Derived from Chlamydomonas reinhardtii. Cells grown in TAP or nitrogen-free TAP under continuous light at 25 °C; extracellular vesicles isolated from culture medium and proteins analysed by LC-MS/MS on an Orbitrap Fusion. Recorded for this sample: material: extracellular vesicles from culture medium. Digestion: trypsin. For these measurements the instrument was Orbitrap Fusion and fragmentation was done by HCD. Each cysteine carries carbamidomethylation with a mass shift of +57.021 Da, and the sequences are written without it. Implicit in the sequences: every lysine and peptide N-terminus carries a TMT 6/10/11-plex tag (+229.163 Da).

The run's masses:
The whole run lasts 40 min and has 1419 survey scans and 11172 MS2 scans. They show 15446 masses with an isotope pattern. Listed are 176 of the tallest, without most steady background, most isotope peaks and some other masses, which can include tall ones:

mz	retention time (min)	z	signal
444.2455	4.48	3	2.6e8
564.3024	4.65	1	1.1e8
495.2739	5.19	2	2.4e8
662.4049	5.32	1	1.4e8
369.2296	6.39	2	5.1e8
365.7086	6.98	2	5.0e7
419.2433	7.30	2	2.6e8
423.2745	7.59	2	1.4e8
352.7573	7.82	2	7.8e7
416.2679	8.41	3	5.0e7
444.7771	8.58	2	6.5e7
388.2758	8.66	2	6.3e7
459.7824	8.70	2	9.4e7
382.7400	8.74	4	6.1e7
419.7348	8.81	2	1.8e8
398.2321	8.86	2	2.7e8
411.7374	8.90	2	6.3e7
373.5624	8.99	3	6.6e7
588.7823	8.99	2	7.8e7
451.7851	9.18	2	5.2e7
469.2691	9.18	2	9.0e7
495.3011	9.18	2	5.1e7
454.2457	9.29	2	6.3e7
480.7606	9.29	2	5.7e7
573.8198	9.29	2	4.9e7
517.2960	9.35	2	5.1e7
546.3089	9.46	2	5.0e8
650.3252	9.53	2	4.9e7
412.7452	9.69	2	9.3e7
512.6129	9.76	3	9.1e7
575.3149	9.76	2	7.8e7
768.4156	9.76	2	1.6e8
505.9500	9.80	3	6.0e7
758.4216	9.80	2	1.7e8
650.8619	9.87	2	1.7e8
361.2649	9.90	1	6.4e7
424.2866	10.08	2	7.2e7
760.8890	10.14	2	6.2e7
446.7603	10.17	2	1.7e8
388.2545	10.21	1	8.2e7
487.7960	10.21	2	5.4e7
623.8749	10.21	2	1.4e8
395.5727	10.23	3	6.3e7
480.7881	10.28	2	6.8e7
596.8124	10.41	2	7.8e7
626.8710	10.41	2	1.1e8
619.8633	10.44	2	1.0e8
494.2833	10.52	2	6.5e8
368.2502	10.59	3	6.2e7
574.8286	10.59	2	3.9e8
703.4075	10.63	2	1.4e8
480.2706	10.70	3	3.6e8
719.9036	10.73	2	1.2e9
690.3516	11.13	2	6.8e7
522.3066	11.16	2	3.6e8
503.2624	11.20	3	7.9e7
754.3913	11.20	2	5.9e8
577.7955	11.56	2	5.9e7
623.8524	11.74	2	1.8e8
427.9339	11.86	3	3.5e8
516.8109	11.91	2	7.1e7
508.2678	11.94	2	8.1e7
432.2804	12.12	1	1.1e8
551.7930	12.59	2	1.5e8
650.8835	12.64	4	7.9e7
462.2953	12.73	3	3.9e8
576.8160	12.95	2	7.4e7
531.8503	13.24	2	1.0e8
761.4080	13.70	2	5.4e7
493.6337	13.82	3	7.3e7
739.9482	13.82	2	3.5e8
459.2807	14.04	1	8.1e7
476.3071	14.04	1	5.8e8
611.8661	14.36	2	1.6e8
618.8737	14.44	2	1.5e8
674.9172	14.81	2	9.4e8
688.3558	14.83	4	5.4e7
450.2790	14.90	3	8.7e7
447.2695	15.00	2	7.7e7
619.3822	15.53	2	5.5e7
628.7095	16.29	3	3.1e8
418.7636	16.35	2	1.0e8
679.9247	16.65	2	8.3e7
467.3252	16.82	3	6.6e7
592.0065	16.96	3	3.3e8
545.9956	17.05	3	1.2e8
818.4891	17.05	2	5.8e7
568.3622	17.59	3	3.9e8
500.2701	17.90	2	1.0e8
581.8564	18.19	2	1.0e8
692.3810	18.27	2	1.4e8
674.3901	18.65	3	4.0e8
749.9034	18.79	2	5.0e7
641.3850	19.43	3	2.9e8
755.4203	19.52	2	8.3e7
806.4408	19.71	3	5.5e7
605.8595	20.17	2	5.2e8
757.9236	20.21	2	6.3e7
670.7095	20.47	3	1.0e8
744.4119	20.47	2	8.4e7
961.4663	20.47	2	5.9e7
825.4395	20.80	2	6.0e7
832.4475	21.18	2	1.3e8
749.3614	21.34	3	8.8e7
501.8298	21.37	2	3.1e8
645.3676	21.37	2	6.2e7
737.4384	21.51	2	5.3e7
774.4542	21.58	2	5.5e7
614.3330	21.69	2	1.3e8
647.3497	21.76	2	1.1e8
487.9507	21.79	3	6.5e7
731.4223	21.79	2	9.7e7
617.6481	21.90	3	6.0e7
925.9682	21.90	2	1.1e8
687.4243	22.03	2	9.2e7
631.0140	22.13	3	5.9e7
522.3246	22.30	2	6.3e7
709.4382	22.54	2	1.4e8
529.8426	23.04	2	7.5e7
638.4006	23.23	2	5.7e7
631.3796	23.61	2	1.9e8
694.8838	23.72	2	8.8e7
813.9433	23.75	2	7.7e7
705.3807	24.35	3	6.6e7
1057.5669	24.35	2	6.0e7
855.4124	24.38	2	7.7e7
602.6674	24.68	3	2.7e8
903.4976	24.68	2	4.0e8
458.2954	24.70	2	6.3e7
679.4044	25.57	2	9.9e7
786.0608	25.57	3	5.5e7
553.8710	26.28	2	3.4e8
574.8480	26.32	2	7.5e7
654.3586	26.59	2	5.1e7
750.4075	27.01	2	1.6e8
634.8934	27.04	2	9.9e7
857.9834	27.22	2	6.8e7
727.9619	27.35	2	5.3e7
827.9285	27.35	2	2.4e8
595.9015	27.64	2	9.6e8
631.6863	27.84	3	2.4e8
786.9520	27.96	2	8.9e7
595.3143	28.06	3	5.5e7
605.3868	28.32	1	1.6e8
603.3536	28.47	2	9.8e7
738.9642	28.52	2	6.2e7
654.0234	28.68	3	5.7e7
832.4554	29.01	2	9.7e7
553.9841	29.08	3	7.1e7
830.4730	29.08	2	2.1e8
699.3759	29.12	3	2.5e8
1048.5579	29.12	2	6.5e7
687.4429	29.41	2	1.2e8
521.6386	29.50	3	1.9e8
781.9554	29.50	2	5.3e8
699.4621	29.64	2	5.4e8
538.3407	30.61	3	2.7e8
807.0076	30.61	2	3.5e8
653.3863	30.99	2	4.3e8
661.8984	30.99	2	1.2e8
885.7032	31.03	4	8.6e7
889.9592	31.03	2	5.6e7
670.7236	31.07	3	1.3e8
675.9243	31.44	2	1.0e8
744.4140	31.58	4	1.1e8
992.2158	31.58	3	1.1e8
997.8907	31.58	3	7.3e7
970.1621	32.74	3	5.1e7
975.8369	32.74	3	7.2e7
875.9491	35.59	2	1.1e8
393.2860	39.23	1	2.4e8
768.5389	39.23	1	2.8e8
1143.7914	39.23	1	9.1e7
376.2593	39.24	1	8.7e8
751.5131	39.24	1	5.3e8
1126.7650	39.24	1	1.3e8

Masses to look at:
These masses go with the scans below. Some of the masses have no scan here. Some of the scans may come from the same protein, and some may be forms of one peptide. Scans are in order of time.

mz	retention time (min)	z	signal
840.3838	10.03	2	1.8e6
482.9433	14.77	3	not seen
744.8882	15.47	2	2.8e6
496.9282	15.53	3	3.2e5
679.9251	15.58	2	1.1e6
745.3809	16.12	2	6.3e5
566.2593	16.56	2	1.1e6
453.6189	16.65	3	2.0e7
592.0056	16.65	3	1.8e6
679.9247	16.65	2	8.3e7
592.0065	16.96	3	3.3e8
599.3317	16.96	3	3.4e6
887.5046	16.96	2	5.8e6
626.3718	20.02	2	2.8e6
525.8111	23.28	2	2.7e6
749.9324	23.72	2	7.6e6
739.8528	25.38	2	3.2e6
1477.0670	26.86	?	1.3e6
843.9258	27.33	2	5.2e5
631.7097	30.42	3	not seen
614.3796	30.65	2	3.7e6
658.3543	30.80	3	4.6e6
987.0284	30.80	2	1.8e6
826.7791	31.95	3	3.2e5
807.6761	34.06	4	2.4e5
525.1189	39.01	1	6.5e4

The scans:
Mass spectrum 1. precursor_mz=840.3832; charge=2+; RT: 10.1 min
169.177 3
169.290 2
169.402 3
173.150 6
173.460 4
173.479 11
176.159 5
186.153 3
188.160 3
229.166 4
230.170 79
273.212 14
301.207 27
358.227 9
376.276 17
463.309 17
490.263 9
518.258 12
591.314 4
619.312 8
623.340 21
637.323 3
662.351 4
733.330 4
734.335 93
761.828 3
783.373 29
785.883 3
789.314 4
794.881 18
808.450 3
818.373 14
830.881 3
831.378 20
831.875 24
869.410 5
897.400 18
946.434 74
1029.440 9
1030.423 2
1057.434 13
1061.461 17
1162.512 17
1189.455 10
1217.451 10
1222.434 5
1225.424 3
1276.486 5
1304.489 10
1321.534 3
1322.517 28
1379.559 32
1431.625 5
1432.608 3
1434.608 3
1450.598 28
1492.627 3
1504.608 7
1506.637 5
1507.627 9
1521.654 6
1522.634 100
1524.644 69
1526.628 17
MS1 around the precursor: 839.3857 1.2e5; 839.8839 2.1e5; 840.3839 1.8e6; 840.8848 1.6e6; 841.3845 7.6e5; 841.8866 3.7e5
Fragment matches: y1+ +K (376.276) | y2+ +S (463.309) | y3+ +C (623.340) | y4+ +C (783.373) | y5+ +Y (946.434) | y6+ +D (1061.461) | y7+ +T (1162.512) | y9+ +GC (1379.559) | b1+ +A (301.207) | b2+ +G (358.227) | b3+ +C (518.258) | b4+ +T (619.312) | b5+ +D (734.335) | b6+ +Y (897.400) | b7+ +C (1057.434) | b8+ +C (1217.451) | b9+ +S (1304.489) | a1+ (273.212) | a3+ (490.263) | a4+ (591.314) | a6+ (869.410) | a7+ (1029.440) | prec-H2O++ (831.378) | prec-NH3++ (831.875) | whole tag (230.170)
Top hit: AGCTDYCCSK
Posterior probability: 99%
Also possible: none

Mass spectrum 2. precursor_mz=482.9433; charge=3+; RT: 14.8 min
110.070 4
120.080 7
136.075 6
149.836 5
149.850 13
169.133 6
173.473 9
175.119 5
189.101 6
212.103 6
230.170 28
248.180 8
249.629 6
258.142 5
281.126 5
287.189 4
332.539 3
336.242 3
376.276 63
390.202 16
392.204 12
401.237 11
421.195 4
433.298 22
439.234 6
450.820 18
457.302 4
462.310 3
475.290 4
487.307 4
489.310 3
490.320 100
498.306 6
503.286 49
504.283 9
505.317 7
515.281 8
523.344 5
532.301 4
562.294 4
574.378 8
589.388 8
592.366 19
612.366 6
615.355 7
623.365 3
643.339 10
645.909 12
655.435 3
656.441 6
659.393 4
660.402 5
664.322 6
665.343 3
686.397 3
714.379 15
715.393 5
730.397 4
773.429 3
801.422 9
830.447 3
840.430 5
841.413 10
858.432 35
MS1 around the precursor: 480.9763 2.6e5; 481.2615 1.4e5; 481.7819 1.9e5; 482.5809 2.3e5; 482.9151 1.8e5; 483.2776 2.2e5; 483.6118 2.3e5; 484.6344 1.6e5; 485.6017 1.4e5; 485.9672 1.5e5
Fragment matches: y1+ +K (376.276) | y2+ +G (433.298) | y3+ +G (490.320) | y4+ +V (589.388) | b1+ +C (390.202) | b2+ +L (503.286) | b4+ +PN (714.379) | b5+ +S (801.422) | b6+ +G (858.432) | b6-H2O+ (840.430) | b6-NH3+ (841.413) | a2+ (475.290) | int PN (212.103) | whole tag (230.170)
Top hit: CLPNSGVGGK
Posterior probability: 99%
Also possible: none

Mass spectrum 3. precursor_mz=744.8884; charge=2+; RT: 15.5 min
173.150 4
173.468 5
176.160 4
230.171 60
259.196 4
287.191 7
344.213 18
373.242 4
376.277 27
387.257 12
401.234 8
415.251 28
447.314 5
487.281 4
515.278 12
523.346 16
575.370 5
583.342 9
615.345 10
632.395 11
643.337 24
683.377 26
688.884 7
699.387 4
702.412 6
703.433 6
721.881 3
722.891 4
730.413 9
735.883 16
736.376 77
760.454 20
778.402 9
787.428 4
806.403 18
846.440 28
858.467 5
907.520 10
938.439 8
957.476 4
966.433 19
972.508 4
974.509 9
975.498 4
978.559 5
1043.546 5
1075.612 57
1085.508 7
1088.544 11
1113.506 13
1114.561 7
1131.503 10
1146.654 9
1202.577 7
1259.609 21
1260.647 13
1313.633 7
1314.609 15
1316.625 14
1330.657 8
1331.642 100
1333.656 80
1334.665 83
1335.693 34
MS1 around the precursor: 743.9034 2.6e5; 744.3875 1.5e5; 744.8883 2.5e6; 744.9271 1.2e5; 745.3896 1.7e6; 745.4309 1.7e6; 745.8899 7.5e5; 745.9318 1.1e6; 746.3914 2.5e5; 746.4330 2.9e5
Fragment matches: y1+ +K (376.277) | y2+ +F (523.346) | y3+ +C (683.377) | y4+ +Y (846.440) | y5+ +Q (974.509) | y6+ +N (1088.544) | y7+ +N (1202.577) | b1+ +G (287.191) | b2+ +N (401.234) | b3+ +N (515.278) | b4+ +Q (643.337) | b5+ +Y (806.403) | b6+ +C (966.433) | b7+ +F (1113.506) | y5-NH3+ (957.476) | a1+ (259.196) | a2+ (373.242) | a3+ (487.281) | a4+ (615.345) | a5+ (778.402) | a6+ (938.439) | a7+ (1085.508) | prec-H2O++ (735.883) | prec-NH3++ (736.376) | whole tag (230.171)
Top hit: GNNQYCFK
Posterior probability: 99%
Also possible: none
Further peaks fit a co-eluting peptide: NAPAFGAGGAAK, 2+, precursor 745.43. Ions: b2+ (415.251) | y2+ (447.314) | y4+ (575.370) | b4+ (583.342) | y5+ (632.395) | y6+ (703.433) | b5+ (730.413) | y7+ (760.454) | b6+ (787.428) | b7+ (858.467) | y8+ (907.520) | b9+ (972.508) | y9+ (978.559) | b10+ (1043.546) | y10+ (1075.612) | y11+ (1146.654)

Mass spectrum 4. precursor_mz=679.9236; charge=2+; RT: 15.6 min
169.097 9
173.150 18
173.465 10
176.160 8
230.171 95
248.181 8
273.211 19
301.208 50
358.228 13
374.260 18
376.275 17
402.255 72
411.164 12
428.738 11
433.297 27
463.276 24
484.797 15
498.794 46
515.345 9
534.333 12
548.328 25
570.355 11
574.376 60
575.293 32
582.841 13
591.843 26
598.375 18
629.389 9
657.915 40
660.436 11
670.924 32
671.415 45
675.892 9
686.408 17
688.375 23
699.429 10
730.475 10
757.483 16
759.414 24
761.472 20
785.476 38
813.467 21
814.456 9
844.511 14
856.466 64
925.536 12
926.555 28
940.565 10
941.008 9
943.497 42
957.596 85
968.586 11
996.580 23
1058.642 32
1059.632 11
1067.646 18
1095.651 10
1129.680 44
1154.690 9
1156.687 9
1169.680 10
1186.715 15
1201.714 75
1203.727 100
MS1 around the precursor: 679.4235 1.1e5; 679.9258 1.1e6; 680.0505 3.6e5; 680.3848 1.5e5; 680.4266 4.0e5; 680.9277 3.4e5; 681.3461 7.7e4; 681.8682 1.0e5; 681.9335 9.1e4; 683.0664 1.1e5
Fragment matches: y1+ +K (376.275) | y3+ +PT (574.376) | y5+ +GV (730.475) | y6+ +N (844.511) | y7+ +I (957.596) | y8+ +T (1058.642) | b1+ +A (301.208) | b2+ +T (402.255) | b3+ +I (515.345) | b4+ +N (629.389) | b5+ +G (686.408) | b6+ +V (785.476) | y7-NH3+ (940.565) | a1+ (273.211) | a2+ (374.260) | a6+ (757.483) | prec-H2O++ (670.924) | prec-NH3++ (671.415) | whole tag (230.171)
Top hit: ATINGVPTK
Posterior probability: 99%
Also possible: none

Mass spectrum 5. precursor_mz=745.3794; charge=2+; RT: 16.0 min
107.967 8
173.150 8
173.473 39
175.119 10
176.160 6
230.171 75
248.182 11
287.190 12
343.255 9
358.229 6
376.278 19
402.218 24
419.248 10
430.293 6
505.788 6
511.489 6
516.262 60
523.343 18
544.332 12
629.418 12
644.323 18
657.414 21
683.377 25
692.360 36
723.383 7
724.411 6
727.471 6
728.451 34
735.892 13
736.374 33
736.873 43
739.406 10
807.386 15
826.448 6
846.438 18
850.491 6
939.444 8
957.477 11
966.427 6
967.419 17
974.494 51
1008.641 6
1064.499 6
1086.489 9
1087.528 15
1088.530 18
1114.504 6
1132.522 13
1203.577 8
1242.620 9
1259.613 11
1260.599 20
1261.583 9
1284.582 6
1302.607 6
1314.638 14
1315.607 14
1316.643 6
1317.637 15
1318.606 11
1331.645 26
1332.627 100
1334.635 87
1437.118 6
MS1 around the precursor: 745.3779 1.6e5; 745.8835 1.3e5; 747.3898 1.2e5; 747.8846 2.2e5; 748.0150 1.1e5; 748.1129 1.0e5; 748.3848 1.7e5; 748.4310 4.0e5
Relative to scan 3, the neutral mass is about 0.98 Da heavier. Recurring here: scan 3's b1+, y1+, y2+, y3+, y4+, y5+ and y6+. Moved by the same mass: scan 3's b2+ to 402.218, b3+ to 516.262, b4+ to 644.323, b5+ to 807.386, b6+ to 967.419.
Fragment matches: y1+ +K (376.278) | y2+ +F (523.343) | y3+ +C (683.377) | y4+ +Y (846.438) | y5+ +Q (974.494) | y6+ +N (1088.530) | y7+ +N[Deamidated] (1203.577) | b1+ +G (287.190) | b2+ +N[Deamidated] (402.218) | b3+ +N (516.262) | b4+ +Q (644.323) | b5+ +Y (807.386) | b6+ +C (967.419) | b7+ +F (1114.504) | y5-NH3+ (957.477) | a7+ (1086.489) | prec-H2O++ (736.374) | prec-NH3++ (736.873) | whole tag (230.171)
Top hit: GN[Deamidated]NQYCFK
Posterior probability: 95%
Also possible: none

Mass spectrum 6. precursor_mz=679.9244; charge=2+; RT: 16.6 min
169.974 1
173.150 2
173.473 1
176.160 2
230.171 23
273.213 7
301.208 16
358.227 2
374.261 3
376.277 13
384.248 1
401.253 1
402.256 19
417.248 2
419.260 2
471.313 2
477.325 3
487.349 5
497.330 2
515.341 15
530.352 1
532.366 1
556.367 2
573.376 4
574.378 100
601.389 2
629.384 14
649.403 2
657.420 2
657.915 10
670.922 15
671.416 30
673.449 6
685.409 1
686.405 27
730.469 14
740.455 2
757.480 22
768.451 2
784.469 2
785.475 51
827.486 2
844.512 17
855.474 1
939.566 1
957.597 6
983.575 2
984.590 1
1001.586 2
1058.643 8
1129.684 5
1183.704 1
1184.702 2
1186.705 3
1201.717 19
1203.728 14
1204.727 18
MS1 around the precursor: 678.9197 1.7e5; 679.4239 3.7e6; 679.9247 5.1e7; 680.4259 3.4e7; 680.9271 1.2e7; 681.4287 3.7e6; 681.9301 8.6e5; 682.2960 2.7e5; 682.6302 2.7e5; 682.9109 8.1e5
Same precursor as scan 4. The peaks in common include scan 4's b5+, b6+, y1+, y3+, y5+, y6+, y7+ and y8+.
Fragment matches: y1+ +K (376.277) | y2+ +T (477.325) | y3+ +P (574.378) | y4+ +V (673.449) | y5+ +G (730.469) | y6+ +N (844.512) | y7+ +I (957.597) | y8+ +T (1058.643) | b1+ +A (301.208) | b2+ +T (402.256) | b3+ +I (515.341) | b4+ +N (629.384) | b5+ +G (686.405) | b6+ +V (785.475) | b8+ +PT (983.575) | y3-H2O+ (556.367) | y6-NH3+ (827.486) | b2-H2O+ (384.248) | b3-H2O+ (497.330) | b6-NH3+ (768.451) | a1+ (273.213) | a2+ (374.261) | a3+ (487.349) | a4+ (601.389) | a6+ (757.480) | prec-H2O++ (670.922) | prec-NH3++ (671.416) | whole tag (230.171)
Top hit: ATINGVPTK
Posterior probability: 99%
Also possible: none

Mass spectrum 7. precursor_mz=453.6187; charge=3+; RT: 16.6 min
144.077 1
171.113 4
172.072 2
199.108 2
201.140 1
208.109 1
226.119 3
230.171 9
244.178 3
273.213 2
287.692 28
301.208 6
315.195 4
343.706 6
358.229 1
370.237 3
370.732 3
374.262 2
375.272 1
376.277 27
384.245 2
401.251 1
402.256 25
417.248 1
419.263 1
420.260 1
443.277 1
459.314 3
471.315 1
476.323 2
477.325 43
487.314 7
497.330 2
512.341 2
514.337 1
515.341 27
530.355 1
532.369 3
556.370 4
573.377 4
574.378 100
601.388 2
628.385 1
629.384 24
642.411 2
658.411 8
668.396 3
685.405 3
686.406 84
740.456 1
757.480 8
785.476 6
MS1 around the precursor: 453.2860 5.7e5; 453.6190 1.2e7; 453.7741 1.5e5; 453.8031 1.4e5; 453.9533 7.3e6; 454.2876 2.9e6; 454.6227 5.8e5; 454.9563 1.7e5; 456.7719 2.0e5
Same neutral mass as scan 6, at another charge and at about the same time. Recurring here: that scan's b2+, b3+, b4+, b5+, b6+, y1+, y2+ and y3+.
Fragment matches: y1+ +K (376.277) | y2+ +T (477.325) | y3+ +P (574.378) | y3++ (287.692) | b1+ +A (301.208) | b2+ +T (402.256) | b3+ +I (515.341) | b4+ +N (629.384) | b5+ +G (686.406) | b6+ +V (785.476) | y2-H2O+ (459.314) | y3-H2O+ (556.370) | b2-H2O+ (384.245) | b3-H2O+ (497.330) | b5-H2O+ (668.396) | a1+ (273.213) | a2+ (374.262) | a4+ (601.388) | a5+ (658.411) | a6+ (757.480) | int NG-CO (144.077) | int PT-CO (171.113) | int NG (172.072) | int PT (199.108) | whole tag (230.171)
Top hit: ATINGVPTK
Posterior probability: 99%
Also possible: none

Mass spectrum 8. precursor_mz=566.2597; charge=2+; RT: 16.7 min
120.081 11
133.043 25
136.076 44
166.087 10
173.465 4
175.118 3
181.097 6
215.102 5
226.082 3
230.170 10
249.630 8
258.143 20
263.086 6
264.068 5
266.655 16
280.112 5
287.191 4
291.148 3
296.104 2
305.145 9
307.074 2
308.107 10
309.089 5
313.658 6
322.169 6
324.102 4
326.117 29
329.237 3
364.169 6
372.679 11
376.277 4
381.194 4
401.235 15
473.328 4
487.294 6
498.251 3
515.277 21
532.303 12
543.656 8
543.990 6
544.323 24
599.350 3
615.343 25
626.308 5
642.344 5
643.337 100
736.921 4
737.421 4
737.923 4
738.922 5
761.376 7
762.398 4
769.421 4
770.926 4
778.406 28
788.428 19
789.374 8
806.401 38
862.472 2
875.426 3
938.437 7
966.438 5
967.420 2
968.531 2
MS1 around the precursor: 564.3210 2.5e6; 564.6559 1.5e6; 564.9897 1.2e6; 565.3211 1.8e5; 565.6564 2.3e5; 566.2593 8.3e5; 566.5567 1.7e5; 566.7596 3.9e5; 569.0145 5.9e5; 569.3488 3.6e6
Compared with scan 3, this peptide measures about 357.26 Da lighter. Recurring here: that scan's b1+, b2+, b3+, b4+, b5+ and b6+. Shifted by that mass: scan 3's y2+ to 166.087 (y1+ here), y3+ to 326.117 (y2+ here).
Fragment matches: y1+ +F (166.087) | y2+ +C (326.117) | b1+ +G (287.191) | b2+ +N (401.235) | b3+ +N (515.277) | b4+ +Q (643.337) | b5+ +Y (806.401) | b6+ +C (966.438) | y2-H2O+ (308.107) | b3-NH3+ (498.251) | b4-NH3+ (626.308) | b5-NH3+ (789.374) | a4+ (615.343) | a5+ (778.406) | a6+ (938.437) | int YC-CO (296.104) | int YC (324.102) | imm. F (120.081) | imm. C(cam) (133.043) | imm. Y (136.076) | whole tag (230.170)
Top hit: GNNQYCF
Posterior probability: 99%
Also possible: none

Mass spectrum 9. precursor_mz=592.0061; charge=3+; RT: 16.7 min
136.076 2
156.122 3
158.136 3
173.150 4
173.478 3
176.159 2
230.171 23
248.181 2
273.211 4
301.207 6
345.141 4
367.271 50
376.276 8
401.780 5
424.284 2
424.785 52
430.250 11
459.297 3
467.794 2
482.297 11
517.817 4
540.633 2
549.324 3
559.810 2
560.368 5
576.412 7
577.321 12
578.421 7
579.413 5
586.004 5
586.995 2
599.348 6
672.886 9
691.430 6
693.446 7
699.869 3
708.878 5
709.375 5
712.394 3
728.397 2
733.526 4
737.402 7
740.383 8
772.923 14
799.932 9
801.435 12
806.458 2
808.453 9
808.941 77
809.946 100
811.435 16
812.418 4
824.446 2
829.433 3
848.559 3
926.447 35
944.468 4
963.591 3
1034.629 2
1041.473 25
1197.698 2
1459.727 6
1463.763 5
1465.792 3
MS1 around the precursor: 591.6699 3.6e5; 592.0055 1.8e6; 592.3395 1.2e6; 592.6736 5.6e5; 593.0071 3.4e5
Fragment matches: y1+ +K (376.276) | y2+ +K (733.526) | y2++ (367.271) | y3+ +D (848.559) | y3++ (424.785) | y4+ +D (963.591) | y4++ (482.297) | y5+ +A (1034.629) | y5++ (517.817) | y6+ +Y (1197.698) | y6++ (599.348) | y7++ +F (672.886) | y8++ +E (737.402) | b1+ +A (301.207) | b2+ +E (430.250) | b3+ +F (577.321) | b4+ +Y (740.383) | b6+ +AD (926.447) | b7+ +D (1041.473) | b8++ +K (699.869) | y8-H2O++ (728.397) | a1+ (273.211) | a3+ (549.324) | prec-H2O+++ (586.004) | imm. Y (136.076) | whole tag (230.171)
Top hit: AEFYADDKK
Posterior probability: 99%
Also possible: none

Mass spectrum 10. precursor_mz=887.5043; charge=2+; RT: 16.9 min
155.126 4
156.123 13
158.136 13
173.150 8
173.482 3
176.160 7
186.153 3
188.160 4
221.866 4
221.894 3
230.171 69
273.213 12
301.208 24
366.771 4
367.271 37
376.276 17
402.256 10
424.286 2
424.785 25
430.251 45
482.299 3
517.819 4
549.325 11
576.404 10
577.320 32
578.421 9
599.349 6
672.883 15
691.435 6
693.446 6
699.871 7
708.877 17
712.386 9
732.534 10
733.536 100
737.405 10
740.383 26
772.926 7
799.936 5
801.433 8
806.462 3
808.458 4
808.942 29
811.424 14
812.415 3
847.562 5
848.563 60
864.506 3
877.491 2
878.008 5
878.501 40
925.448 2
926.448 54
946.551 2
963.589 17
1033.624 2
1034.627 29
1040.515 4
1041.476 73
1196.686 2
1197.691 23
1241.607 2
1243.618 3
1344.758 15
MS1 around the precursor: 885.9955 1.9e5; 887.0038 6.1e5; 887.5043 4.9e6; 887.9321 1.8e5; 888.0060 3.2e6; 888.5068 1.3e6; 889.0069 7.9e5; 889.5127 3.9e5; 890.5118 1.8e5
Same neutral mass as scan 9, at another charge and at about the same time. Shared peaks include that scan's y4+, y4++, y5+, y5++, y6+, y6++, y7++ and y8++.
Fragment matches: y1+ +K (376.276) | y2+ +K (733.536) | y3+ +D (848.563) | y4+ +D (963.589) | y4++ (482.299) | y5+ +A (1034.627) | y5++ (517.819) | y6+ +Y (1197.691) | y6++ (599.349) | y7+ +F (1344.758) | y7++ (672.883) | y8++ +E (737.405) | b1+ +A (301.208) | b2+ +E (430.251) | b3+ +F (577.320) | b4+ +Y (740.383) | b5+ +A (811.424) | b6+ +D (926.448) | b7+ +D (1041.476) | b8++ +K (699.871) | a1+ (273.213) | a2+ (402.256) | a3+ (549.325) | a4+ (712.386) | prec-H2O++ (878.501) | whole tag (230.171)
Top hit: AEFYADDKK
Posterior probability: 99%
Also possible: none

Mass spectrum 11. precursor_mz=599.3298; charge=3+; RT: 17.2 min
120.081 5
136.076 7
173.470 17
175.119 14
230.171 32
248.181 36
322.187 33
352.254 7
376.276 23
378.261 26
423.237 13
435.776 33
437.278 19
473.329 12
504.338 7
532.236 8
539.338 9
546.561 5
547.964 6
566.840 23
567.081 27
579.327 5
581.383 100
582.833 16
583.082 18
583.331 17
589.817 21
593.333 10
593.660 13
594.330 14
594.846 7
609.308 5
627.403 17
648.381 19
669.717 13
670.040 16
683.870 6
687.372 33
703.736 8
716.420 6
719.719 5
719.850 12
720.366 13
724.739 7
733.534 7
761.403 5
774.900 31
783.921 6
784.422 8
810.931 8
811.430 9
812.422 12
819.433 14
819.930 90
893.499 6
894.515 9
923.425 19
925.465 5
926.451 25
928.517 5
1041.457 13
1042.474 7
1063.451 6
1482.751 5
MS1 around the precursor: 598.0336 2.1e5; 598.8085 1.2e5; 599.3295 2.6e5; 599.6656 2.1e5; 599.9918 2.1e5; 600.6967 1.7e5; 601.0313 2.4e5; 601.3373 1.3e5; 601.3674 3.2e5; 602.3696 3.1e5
Fragment matches: y1+ +K (376.276) | y2+ +K (733.534) | y3++ +D[Cation:Na] (435.776) | y7++ (683.870) | b5+ (811.430) | b6+ +D (926.451) | b7+ +D[Cation:Na] (1063.451) | prec-H2O+++ (593.333) | prec-NH3+++ (593.660) | imm. F (120.081) | imm. Y (136.076) | whole tag (230.171)
Top hit: AEFYADDKK with a sodium ion in place of a proton (+21.982 Da) (unlocalised)
Posterior probability: 30%
Also possible: none

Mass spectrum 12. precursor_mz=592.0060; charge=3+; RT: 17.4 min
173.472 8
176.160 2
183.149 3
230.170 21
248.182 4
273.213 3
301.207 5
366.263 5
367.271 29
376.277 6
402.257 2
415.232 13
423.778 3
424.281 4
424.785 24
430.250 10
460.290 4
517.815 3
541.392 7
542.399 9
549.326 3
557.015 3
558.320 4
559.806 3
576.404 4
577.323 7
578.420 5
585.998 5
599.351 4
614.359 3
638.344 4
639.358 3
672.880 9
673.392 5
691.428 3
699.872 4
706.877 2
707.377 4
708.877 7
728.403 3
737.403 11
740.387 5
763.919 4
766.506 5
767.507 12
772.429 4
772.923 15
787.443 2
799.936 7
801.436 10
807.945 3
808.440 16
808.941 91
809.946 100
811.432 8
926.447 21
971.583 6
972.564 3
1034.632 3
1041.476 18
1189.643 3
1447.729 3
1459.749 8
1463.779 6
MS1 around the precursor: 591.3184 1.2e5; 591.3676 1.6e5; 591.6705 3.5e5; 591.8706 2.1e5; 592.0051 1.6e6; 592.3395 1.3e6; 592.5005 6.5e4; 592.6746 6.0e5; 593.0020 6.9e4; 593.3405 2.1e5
The same precursor as scan 9. Shared peaks include that scan's y1+, y2++, y3++, y5+, y5++, y6++, y7++ and y8++.
Fragment matches: y1+ +K (376.277) | y2++ +K (367.271) | y3++ +D (424.785) | y5+ +AD (1034.632) | y5++ (517.815) | y6++ +Y (599.351) | y7++ +F (672.880) | y8++ +E (737.403) | b1+ +A (301.207) | b2+ +E (430.250) | b3+ +F (577.323) | b4+ +Y (740.387) | b5+ +A (811.432) | b6+ +D (926.447) | b7+ +D (1041.476) | b8++ +K (699.872) | y8-H2O++ (728.403) | a1+ (273.213) | a2+ (402.257) | a3+ (549.326) | prec-H2O+++ (585.998) | whole tag (230.170)
Top hit: AEFYADDKK
Posterior probability: 99%
Also possible: none

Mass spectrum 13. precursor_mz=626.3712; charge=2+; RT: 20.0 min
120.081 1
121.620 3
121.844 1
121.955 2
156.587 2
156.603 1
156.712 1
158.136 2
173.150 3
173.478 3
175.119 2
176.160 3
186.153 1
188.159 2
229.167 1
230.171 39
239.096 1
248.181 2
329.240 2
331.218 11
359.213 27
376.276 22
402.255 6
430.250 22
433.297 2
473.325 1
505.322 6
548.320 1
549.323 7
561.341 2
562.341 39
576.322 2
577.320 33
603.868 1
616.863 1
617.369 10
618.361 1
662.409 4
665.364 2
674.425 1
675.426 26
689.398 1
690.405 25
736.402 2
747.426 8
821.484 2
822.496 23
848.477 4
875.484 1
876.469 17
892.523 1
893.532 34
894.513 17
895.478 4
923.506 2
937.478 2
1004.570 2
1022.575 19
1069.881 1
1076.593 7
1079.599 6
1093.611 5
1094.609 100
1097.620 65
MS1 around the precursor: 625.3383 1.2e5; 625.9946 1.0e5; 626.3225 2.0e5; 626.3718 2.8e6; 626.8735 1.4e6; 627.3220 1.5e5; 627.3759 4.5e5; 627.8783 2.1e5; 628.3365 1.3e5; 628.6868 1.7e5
Fragment matches: y1+ +K (376.276) | y2+ +E (505.322) | y3+ +G (562.341) | y4+ +L (675.426) | y5+ +F (822.496) | y6+ +A (893.532) | b1+ +E (359.213) | b2+ +A (430.250) | b3+ +F (577.320) | b4+ +L (690.405) | b5+ +G (747.426) | b6+ +E (876.469) | a1+ (331.218) | a2+ (402.255) | a3+ (549.323) | a4+ (662.409) | a6+ (848.477) | prec-H2O++ (617.369) | imm. F (120.081) | whole tag (230.171)
Top hit: EAFLGEK
Posterior probability: 99%
Also possible: none

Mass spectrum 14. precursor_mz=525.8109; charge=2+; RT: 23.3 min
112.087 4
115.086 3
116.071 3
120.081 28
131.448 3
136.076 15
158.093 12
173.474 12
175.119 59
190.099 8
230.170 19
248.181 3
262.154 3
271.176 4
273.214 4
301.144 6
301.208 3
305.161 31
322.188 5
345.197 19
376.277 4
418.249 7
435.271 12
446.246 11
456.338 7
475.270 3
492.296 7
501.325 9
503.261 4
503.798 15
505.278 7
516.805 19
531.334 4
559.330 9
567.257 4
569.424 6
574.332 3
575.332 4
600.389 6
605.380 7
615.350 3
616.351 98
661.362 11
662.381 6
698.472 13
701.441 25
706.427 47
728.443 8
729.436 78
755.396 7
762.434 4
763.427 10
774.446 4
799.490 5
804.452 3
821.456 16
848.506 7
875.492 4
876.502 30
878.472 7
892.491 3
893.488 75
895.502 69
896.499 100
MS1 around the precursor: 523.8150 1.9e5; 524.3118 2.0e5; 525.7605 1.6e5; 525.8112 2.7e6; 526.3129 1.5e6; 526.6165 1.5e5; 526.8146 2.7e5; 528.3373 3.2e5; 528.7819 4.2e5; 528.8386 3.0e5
Fragment matches: y1+ +R (175.119) | y2+ +F (322.188) | y3+ +I (435.271) | y4+ +G (492.296) | y5+ +L (605.380) | y6+ +T (706.427) | b1+ +D (345.197) | b2+ +T (446.246) | b3+ +L (559.330) | b4+ +G (616.351) | b5+ +I (729.436) | b6+ +F (876.502) | y1-NH3+ (158.093) | y2-NH3+ (305.161) | y4-NH3+ (475.270) | a2+ (418.249) | a3+ (531.334) | a5+ (701.441) | a6+ (848.506) | prec-H2O++ (516.805) | imm. R-NH3 (112.087) | imm. F (120.081) | whole tag (230.170)
Top hit: DTLGIFR
Posterior probability: 99%
Also possible: none
Further peaks fit a co-eluting peptide: VATVQALSGTGALR, 3+, precursor 524.98. Ions: b3+ (501.325) | y6+ (574.332) | b4+ (600.389) | y7+ (661.362) | y8+ (774.446) | b6+ (799.490)

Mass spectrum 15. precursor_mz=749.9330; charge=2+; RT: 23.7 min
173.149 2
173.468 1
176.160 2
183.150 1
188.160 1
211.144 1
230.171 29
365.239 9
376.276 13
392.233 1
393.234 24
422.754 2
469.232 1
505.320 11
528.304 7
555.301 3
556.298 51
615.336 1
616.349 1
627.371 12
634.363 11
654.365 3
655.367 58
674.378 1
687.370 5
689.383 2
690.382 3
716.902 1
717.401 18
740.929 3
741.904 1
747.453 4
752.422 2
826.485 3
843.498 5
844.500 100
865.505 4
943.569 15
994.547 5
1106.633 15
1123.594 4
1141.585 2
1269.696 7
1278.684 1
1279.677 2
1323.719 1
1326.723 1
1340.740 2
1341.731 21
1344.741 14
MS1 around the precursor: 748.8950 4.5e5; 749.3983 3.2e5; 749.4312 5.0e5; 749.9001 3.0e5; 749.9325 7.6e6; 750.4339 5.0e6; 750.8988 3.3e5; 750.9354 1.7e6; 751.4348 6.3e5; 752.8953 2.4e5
Fragment matches: y1+ +K (376.276) | y2+ +E (505.320) | y3+ +E (634.363) | y4+ +I (747.453) | y5+ +P (844.500) | y5++ (422.754) | y6+ +V (943.569) | y7+ +Y (1106.633) | b1+ +Y (393.234) | b2+ +Y (556.298) | b3+ +V (655.367) | b4+ +P (752.422) | b5+ +I (865.505) | b6+ +E (994.547) | b7+ +E (1123.594) | y3-H2O+ (616.349) | y5-H2O+ (826.485) | a1+ (365.239) | a2+ (528.304) | a3+ (627.371) | prec-H2O++ (740.929) | int PI-CO (183.150) | int PI (211.144) | int PIEE (469.232) | whole tag (230.171)
Top hit: YYVPIEEK
Posterior probability: 99%
Also possible: none

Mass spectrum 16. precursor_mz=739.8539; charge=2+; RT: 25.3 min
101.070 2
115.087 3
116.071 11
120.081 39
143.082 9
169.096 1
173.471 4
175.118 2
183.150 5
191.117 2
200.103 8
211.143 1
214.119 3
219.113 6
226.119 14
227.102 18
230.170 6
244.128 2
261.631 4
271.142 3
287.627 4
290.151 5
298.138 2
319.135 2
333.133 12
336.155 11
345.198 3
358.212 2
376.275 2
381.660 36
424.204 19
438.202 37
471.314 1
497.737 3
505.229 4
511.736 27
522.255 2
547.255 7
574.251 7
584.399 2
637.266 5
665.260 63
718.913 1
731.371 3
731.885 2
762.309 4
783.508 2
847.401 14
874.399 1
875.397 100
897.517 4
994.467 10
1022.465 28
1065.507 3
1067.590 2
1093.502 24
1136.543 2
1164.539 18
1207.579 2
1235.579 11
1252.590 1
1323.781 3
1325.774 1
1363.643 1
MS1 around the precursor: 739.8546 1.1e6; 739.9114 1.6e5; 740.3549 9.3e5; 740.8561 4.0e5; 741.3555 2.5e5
Fragment matches: y1+ +P (116.071) | y2+ +Q (244.128) | b1+ +N[Deamidated] (345.198) | b2+ +C (505.229) | b3+ +C (665.260) | b4+ +P (762.309) | b5+ +L (875.397) | b6+ +F (1022.465) | b7+ +A (1093.502) | b8+ +A (1164.539) | b9+ +A (1235.579) | b10+ +Q (1363.643) | y2-H2O+ (226.119) | y2-NH3+ (227.102) | y3-NH3+ (298.138) | a3+ (637.266) | a5+ (847.401) | a6+ (994.467) | a7+ (1065.507) | a8+ (1136.543) | a9+ (1207.579) | int AA-CO (115.087) | int AA (143.082) | int PL-CO (183.150) | int FA-CO (191.117) | int AQ (200.103) | int PL (211.143) | int AAA (214.119) | int FA (219.113) | int AAQ (271.142) | int FAA (290.151) | int PLF (358.212) | imm. Q (101.070) | imm. F (120.081) | whole tag (230.170)
Top hit: N[Deamidated]CCPLFAAAQP
Posterior probability: 99%
Also possible: none

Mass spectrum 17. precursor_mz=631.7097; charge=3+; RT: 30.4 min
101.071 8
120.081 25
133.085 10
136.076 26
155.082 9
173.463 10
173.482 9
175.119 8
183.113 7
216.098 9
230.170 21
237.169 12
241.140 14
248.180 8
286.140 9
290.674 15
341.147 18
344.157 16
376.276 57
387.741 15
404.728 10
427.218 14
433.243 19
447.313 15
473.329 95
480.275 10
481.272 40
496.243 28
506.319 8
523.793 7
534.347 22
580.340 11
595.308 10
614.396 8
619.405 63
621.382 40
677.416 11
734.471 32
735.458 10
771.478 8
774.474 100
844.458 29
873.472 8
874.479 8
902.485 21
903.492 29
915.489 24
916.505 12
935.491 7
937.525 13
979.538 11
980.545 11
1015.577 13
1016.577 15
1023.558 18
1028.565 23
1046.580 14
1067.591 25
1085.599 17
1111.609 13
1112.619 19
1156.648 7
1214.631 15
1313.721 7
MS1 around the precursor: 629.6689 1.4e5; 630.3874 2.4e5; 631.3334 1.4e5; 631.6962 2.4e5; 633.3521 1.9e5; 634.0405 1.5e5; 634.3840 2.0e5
Fragment matches: y1+ +K (376.276) | y2+ +A (447.313) | y3+ +S (534.347) | y4+ +S (621.382) | y5+ +L (734.471) | b2+ +YI (506.319) | b3+ +L (619.405) | b7+ (1046.580) | y9-H2O++ (580.340) | b7-H2O+ (1028.565) | int PQD (341.147) | imm. Q (101.071) | imm. Y (136.076) | whole tag (230.170)
Top hit: YILPQDSILSSAK
Posterior probability: 99%
Also possible: none

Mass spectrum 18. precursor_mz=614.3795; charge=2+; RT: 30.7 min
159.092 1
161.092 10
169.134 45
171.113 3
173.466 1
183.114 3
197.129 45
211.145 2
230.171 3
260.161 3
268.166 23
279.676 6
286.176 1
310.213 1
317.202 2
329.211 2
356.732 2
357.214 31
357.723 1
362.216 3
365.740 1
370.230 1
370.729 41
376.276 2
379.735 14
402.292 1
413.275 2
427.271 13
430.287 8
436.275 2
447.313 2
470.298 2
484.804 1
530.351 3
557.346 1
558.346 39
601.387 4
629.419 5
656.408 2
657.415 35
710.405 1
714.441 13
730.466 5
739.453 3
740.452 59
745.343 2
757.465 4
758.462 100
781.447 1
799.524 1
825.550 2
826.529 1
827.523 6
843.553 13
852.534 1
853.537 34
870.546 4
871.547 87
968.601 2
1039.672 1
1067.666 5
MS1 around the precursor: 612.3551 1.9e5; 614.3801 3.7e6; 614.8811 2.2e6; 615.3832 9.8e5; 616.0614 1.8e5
Fragment matches: no assignments
Top hit: no reliable match

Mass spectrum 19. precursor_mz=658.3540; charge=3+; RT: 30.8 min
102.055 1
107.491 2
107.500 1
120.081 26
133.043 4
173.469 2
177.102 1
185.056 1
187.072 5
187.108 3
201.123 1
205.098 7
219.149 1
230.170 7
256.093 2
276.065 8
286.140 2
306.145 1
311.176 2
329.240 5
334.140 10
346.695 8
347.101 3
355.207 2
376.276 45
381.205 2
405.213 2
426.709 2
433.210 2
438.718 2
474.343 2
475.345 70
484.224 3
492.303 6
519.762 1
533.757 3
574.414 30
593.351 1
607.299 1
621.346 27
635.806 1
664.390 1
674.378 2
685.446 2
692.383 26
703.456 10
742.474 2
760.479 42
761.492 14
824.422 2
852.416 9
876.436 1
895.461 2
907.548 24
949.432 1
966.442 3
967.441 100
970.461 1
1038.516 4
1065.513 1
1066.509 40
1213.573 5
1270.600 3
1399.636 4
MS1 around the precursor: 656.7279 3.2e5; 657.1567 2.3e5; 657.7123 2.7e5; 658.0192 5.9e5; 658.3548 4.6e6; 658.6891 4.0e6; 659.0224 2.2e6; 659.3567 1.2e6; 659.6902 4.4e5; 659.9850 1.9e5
Fragment matches: y1+ +K (376.276) | y2+ +V (475.345) | y3+ +V (574.414) | y4+ +E (703.456) | y5+ +G (760.479) | y6+ +F (907.548) | b1+ +V (329.240) | b2+ +Y (492.303) | b3+ +E (621.346) | b4+ +A (692.383) | b5+ +C (852.416) | b6+ +D (967.441) | b7+ +V (1066.509) | b8+ +F (1213.573) | b9+ +G (1270.600) | b10+ +E (1399.636) | y4-H2O+ (685.446) | y5-H2O+ (742.474) | b4-H2O+ (674.378) | b6-H2O+ (949.432) | a3+ (593.351) | a4+ (664.390) | a5+ (824.422) | a7+ (1038.516) | int FG-CO (177.102) | int GE (187.072) | int FG (205.098) | int CD (276.065) | int GEV (286.140) | int FGE (334.140) | int ACD (347.101) | int VFGE (433.210) | imm. E (102.055) | imm. F (120.081) | imm. C(cam) (133.043) | whole tag (230.170)
Top hit: VYEACDVFGEVVK
Posterior probability: 99%
Also possible: none

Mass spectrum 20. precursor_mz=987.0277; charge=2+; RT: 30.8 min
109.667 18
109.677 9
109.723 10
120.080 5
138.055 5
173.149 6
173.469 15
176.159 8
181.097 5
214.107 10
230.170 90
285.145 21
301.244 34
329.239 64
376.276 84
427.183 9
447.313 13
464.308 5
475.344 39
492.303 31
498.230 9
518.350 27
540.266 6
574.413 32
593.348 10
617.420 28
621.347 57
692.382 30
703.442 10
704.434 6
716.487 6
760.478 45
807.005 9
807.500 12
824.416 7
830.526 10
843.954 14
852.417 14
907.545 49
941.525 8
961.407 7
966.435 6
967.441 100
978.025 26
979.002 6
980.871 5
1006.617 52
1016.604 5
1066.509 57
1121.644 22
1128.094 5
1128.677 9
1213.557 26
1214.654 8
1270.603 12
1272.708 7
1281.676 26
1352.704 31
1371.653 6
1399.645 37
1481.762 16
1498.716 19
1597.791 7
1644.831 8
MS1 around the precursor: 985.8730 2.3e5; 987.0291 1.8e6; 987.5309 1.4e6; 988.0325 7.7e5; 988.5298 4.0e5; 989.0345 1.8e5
Same neutral mass as scan 19, in a different charge state and at about the same time. Shared peaks include that scan's b7+, b9+, b10+, y1+, y2+, y3+, y5+ and y6+.
Fragment matches: y1+ +K (376.276) | y2+ +V (475.344) | y3+ +V (574.413) | y5+ +GE (760.478) | y6+ +F (907.545) | y7+ +V (1006.617) | y8+ +D (1121.644) | y9+ +C (1281.676) | y10+ +A (1352.704) | y11+ +E (1481.762) | y12+ +Y (1644.831) | b1+ +V (329.239) | b2+ +Y (492.303) | b3+ +E (621.347) | b4+ +A (692.382) | b5+ +C (852.417) | b6+ +D (967.441) | b7+ +V (1066.509) | b9+ +FG (1270.603) | b10+ +E (1399.645) | b11+ +V (1498.716) | b12+ +V (1597.791) | a1+ (301.244) | a2+ (464.308) | a3+ (593.348) | a5+ (824.416) | a10+ (1371.653) | prec-H2O++ (978.025) | imm. F (120.080) | whole tag (230.170)
Top hit: VYEACDVFGEVVK
Posterior probability: 99%
Also possible: none

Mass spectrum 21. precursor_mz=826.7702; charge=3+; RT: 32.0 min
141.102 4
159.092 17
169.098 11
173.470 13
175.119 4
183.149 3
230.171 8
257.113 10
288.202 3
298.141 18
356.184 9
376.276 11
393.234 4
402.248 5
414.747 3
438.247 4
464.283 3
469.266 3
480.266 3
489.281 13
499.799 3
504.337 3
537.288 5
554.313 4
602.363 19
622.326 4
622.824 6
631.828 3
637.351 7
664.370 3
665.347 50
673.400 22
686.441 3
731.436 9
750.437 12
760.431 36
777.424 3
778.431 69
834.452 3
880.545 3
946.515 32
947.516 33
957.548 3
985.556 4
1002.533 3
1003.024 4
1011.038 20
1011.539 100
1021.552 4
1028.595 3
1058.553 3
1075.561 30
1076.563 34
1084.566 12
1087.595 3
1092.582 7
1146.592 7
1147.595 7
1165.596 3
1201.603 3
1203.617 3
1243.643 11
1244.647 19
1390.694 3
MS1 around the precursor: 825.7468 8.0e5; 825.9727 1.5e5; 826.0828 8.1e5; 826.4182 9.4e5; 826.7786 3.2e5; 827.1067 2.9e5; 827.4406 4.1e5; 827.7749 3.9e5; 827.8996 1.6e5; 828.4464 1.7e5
Fragment matches: y1+ +K (376.276) | y3+ +GA (504.337) | y6+ +DNT (834.452) | b5+ (731.436) | whole tag (230.171)
Top hit: M[Oxidation]ALGLPVAAVMNCADNTGAK
Posterior probability: 60%
Also possible: none

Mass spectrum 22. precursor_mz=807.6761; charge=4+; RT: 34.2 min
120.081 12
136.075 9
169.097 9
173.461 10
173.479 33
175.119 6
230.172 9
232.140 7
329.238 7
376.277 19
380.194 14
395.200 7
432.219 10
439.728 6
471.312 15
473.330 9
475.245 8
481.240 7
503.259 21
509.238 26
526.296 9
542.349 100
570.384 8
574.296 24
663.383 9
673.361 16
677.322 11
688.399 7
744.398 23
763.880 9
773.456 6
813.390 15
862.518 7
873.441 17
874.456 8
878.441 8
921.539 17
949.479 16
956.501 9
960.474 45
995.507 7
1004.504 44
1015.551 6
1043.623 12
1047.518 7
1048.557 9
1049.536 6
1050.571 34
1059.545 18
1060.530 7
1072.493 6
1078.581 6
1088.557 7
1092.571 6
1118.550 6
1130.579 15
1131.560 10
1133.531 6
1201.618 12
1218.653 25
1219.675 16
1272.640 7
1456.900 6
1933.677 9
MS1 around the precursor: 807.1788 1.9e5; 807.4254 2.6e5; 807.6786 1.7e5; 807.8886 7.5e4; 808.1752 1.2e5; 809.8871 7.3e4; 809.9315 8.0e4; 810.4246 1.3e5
Fragment matches: y1+ +R (175.119) | y2+ +G (232.140) | y4+ +AE (432.219) | y5+ +A (503.259) | y6+ +A (574.296) | y7+ +V (673.361) | y8+ +A (744.398) | y9+ +E (873.441) | y10+ +S (960.474) | y11+ +V (1059.545) | y12+ +A (1130.579) | y13+ +A (1201.618) | y14+ +A (1272.640) | y23++ (1004.504) | y25++ +PA (1088.557) | b3+ +AVA (471.312) | b4+ +A (542.349) | b8+ (921.539) | b9+ +E (1050.571) | b11+ +PA (1218.653) | y23-H2O++ (995.507) | int AP (169.097) | int PPGQ (380.194) | int PPGQE (509.238) | whole tag (230.172)
Top hit: AVAAPPGQEPAPPGSGPAATAAAVSEAVAAAEGR with an M+2 precursor
Posterior probability: 98%
Also possible: none

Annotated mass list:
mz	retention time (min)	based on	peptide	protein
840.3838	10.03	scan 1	AGCTDYCCSK	Pherophorin-C2 protein (Q3HTK5)
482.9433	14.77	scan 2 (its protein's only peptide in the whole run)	CLPNSGVGGK	50S ribosomal protein L35 (A8JEP1) (rests on one peptide)
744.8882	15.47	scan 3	GNNQYCFK	Pherophorin-C2 protein (Q3HTK5)
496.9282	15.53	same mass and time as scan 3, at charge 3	GNNQYCFK	Pherophorin-C2 protein (Q3HTK5)
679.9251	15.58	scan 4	ATINGVPTK	Pherophorin-C2 protein (Q3HTK5)
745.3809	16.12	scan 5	GN[Deamidated]NQYCFK	Pherophorin-C2 protein (Q3HTK5)
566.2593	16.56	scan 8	GNNQYCF	Pherophorin-C2 protein (Q3HTK5)
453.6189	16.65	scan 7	ATINGVPTK	Pherophorin-C2 protein (Q3HTK5)
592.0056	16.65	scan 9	AEFYADDKK	Pherophorin-C2 protein (Q3HTK5)
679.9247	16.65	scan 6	ATINGVPTK	Pherophorin-C2 protein (Q3HTK5)
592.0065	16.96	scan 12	AEFYADDKK	Pherophorin-C2 protein (Q3HTK5)
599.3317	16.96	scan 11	AEFYADDKK, carrying a sodium ion in place of a proton (+21.982 Da) at an undetermined site (only a guess)	Pherophorin-C2 protein (Q3HTK5), if the peptide is right
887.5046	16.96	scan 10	AEFYADDKK	Pherophorin-C2 protein (Q3HTK5)
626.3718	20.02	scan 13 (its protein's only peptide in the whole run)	EAFLGEK	Dynamin-related GTPase (A0A2K3E0G2) (rests on one peptide)
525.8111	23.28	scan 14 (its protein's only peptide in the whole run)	DTLGIFR	serine--tRNA ligase (A8IRT6) (rests on one peptide)
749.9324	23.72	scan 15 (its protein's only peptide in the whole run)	YYVPIEEK	AP complex subunit sigma (A8I7J8) (rests on one peptide)
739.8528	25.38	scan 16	N[Deamidated]CCPLFAAAQP	Pherophorin-C2 protein (Q3HTK5)
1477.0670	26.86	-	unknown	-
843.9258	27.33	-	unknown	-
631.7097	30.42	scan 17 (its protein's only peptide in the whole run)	YILPQDSILSSAK	Uncharacterized protein (A0A2K3E133) (rests on one peptide)
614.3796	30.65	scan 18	unknown	-
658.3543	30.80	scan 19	VYEACDVFGEVVK	Pherophorin-C2 protein (Q3HTK5)
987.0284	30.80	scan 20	VYEACDVFGEVVK	Pherophorin-C2 protein (Q3HTK5)
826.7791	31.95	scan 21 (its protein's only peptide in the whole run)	M[Oxidation]ALGLPVAAVMNCADNTGAK (uncertain)	Uncharacterized protein (A8J9W0), if the peptide is right (rests on one peptide)
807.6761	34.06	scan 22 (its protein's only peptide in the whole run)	AVAAPPGQEPAPPGSGPAATAAAVSEAVAAAEGR with an M+2 precursor	Aminoacyl-transfer RNA synthetases class-II family profile domain-containing protein (A0A2K3E417) (rests on one peptide)
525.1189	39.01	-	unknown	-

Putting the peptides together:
- Scans 1, 3, 4, 5, 6, 7, 8, 9, 10, 12, 16, 19 and 20: 7 peptides of Pherophorin-C2 protein (Q3HTK5). These scans cover residues 51-58, 65-74, 84-105, 755-763 and 843-853 of its 853 residues. Scan 11 may belong here too.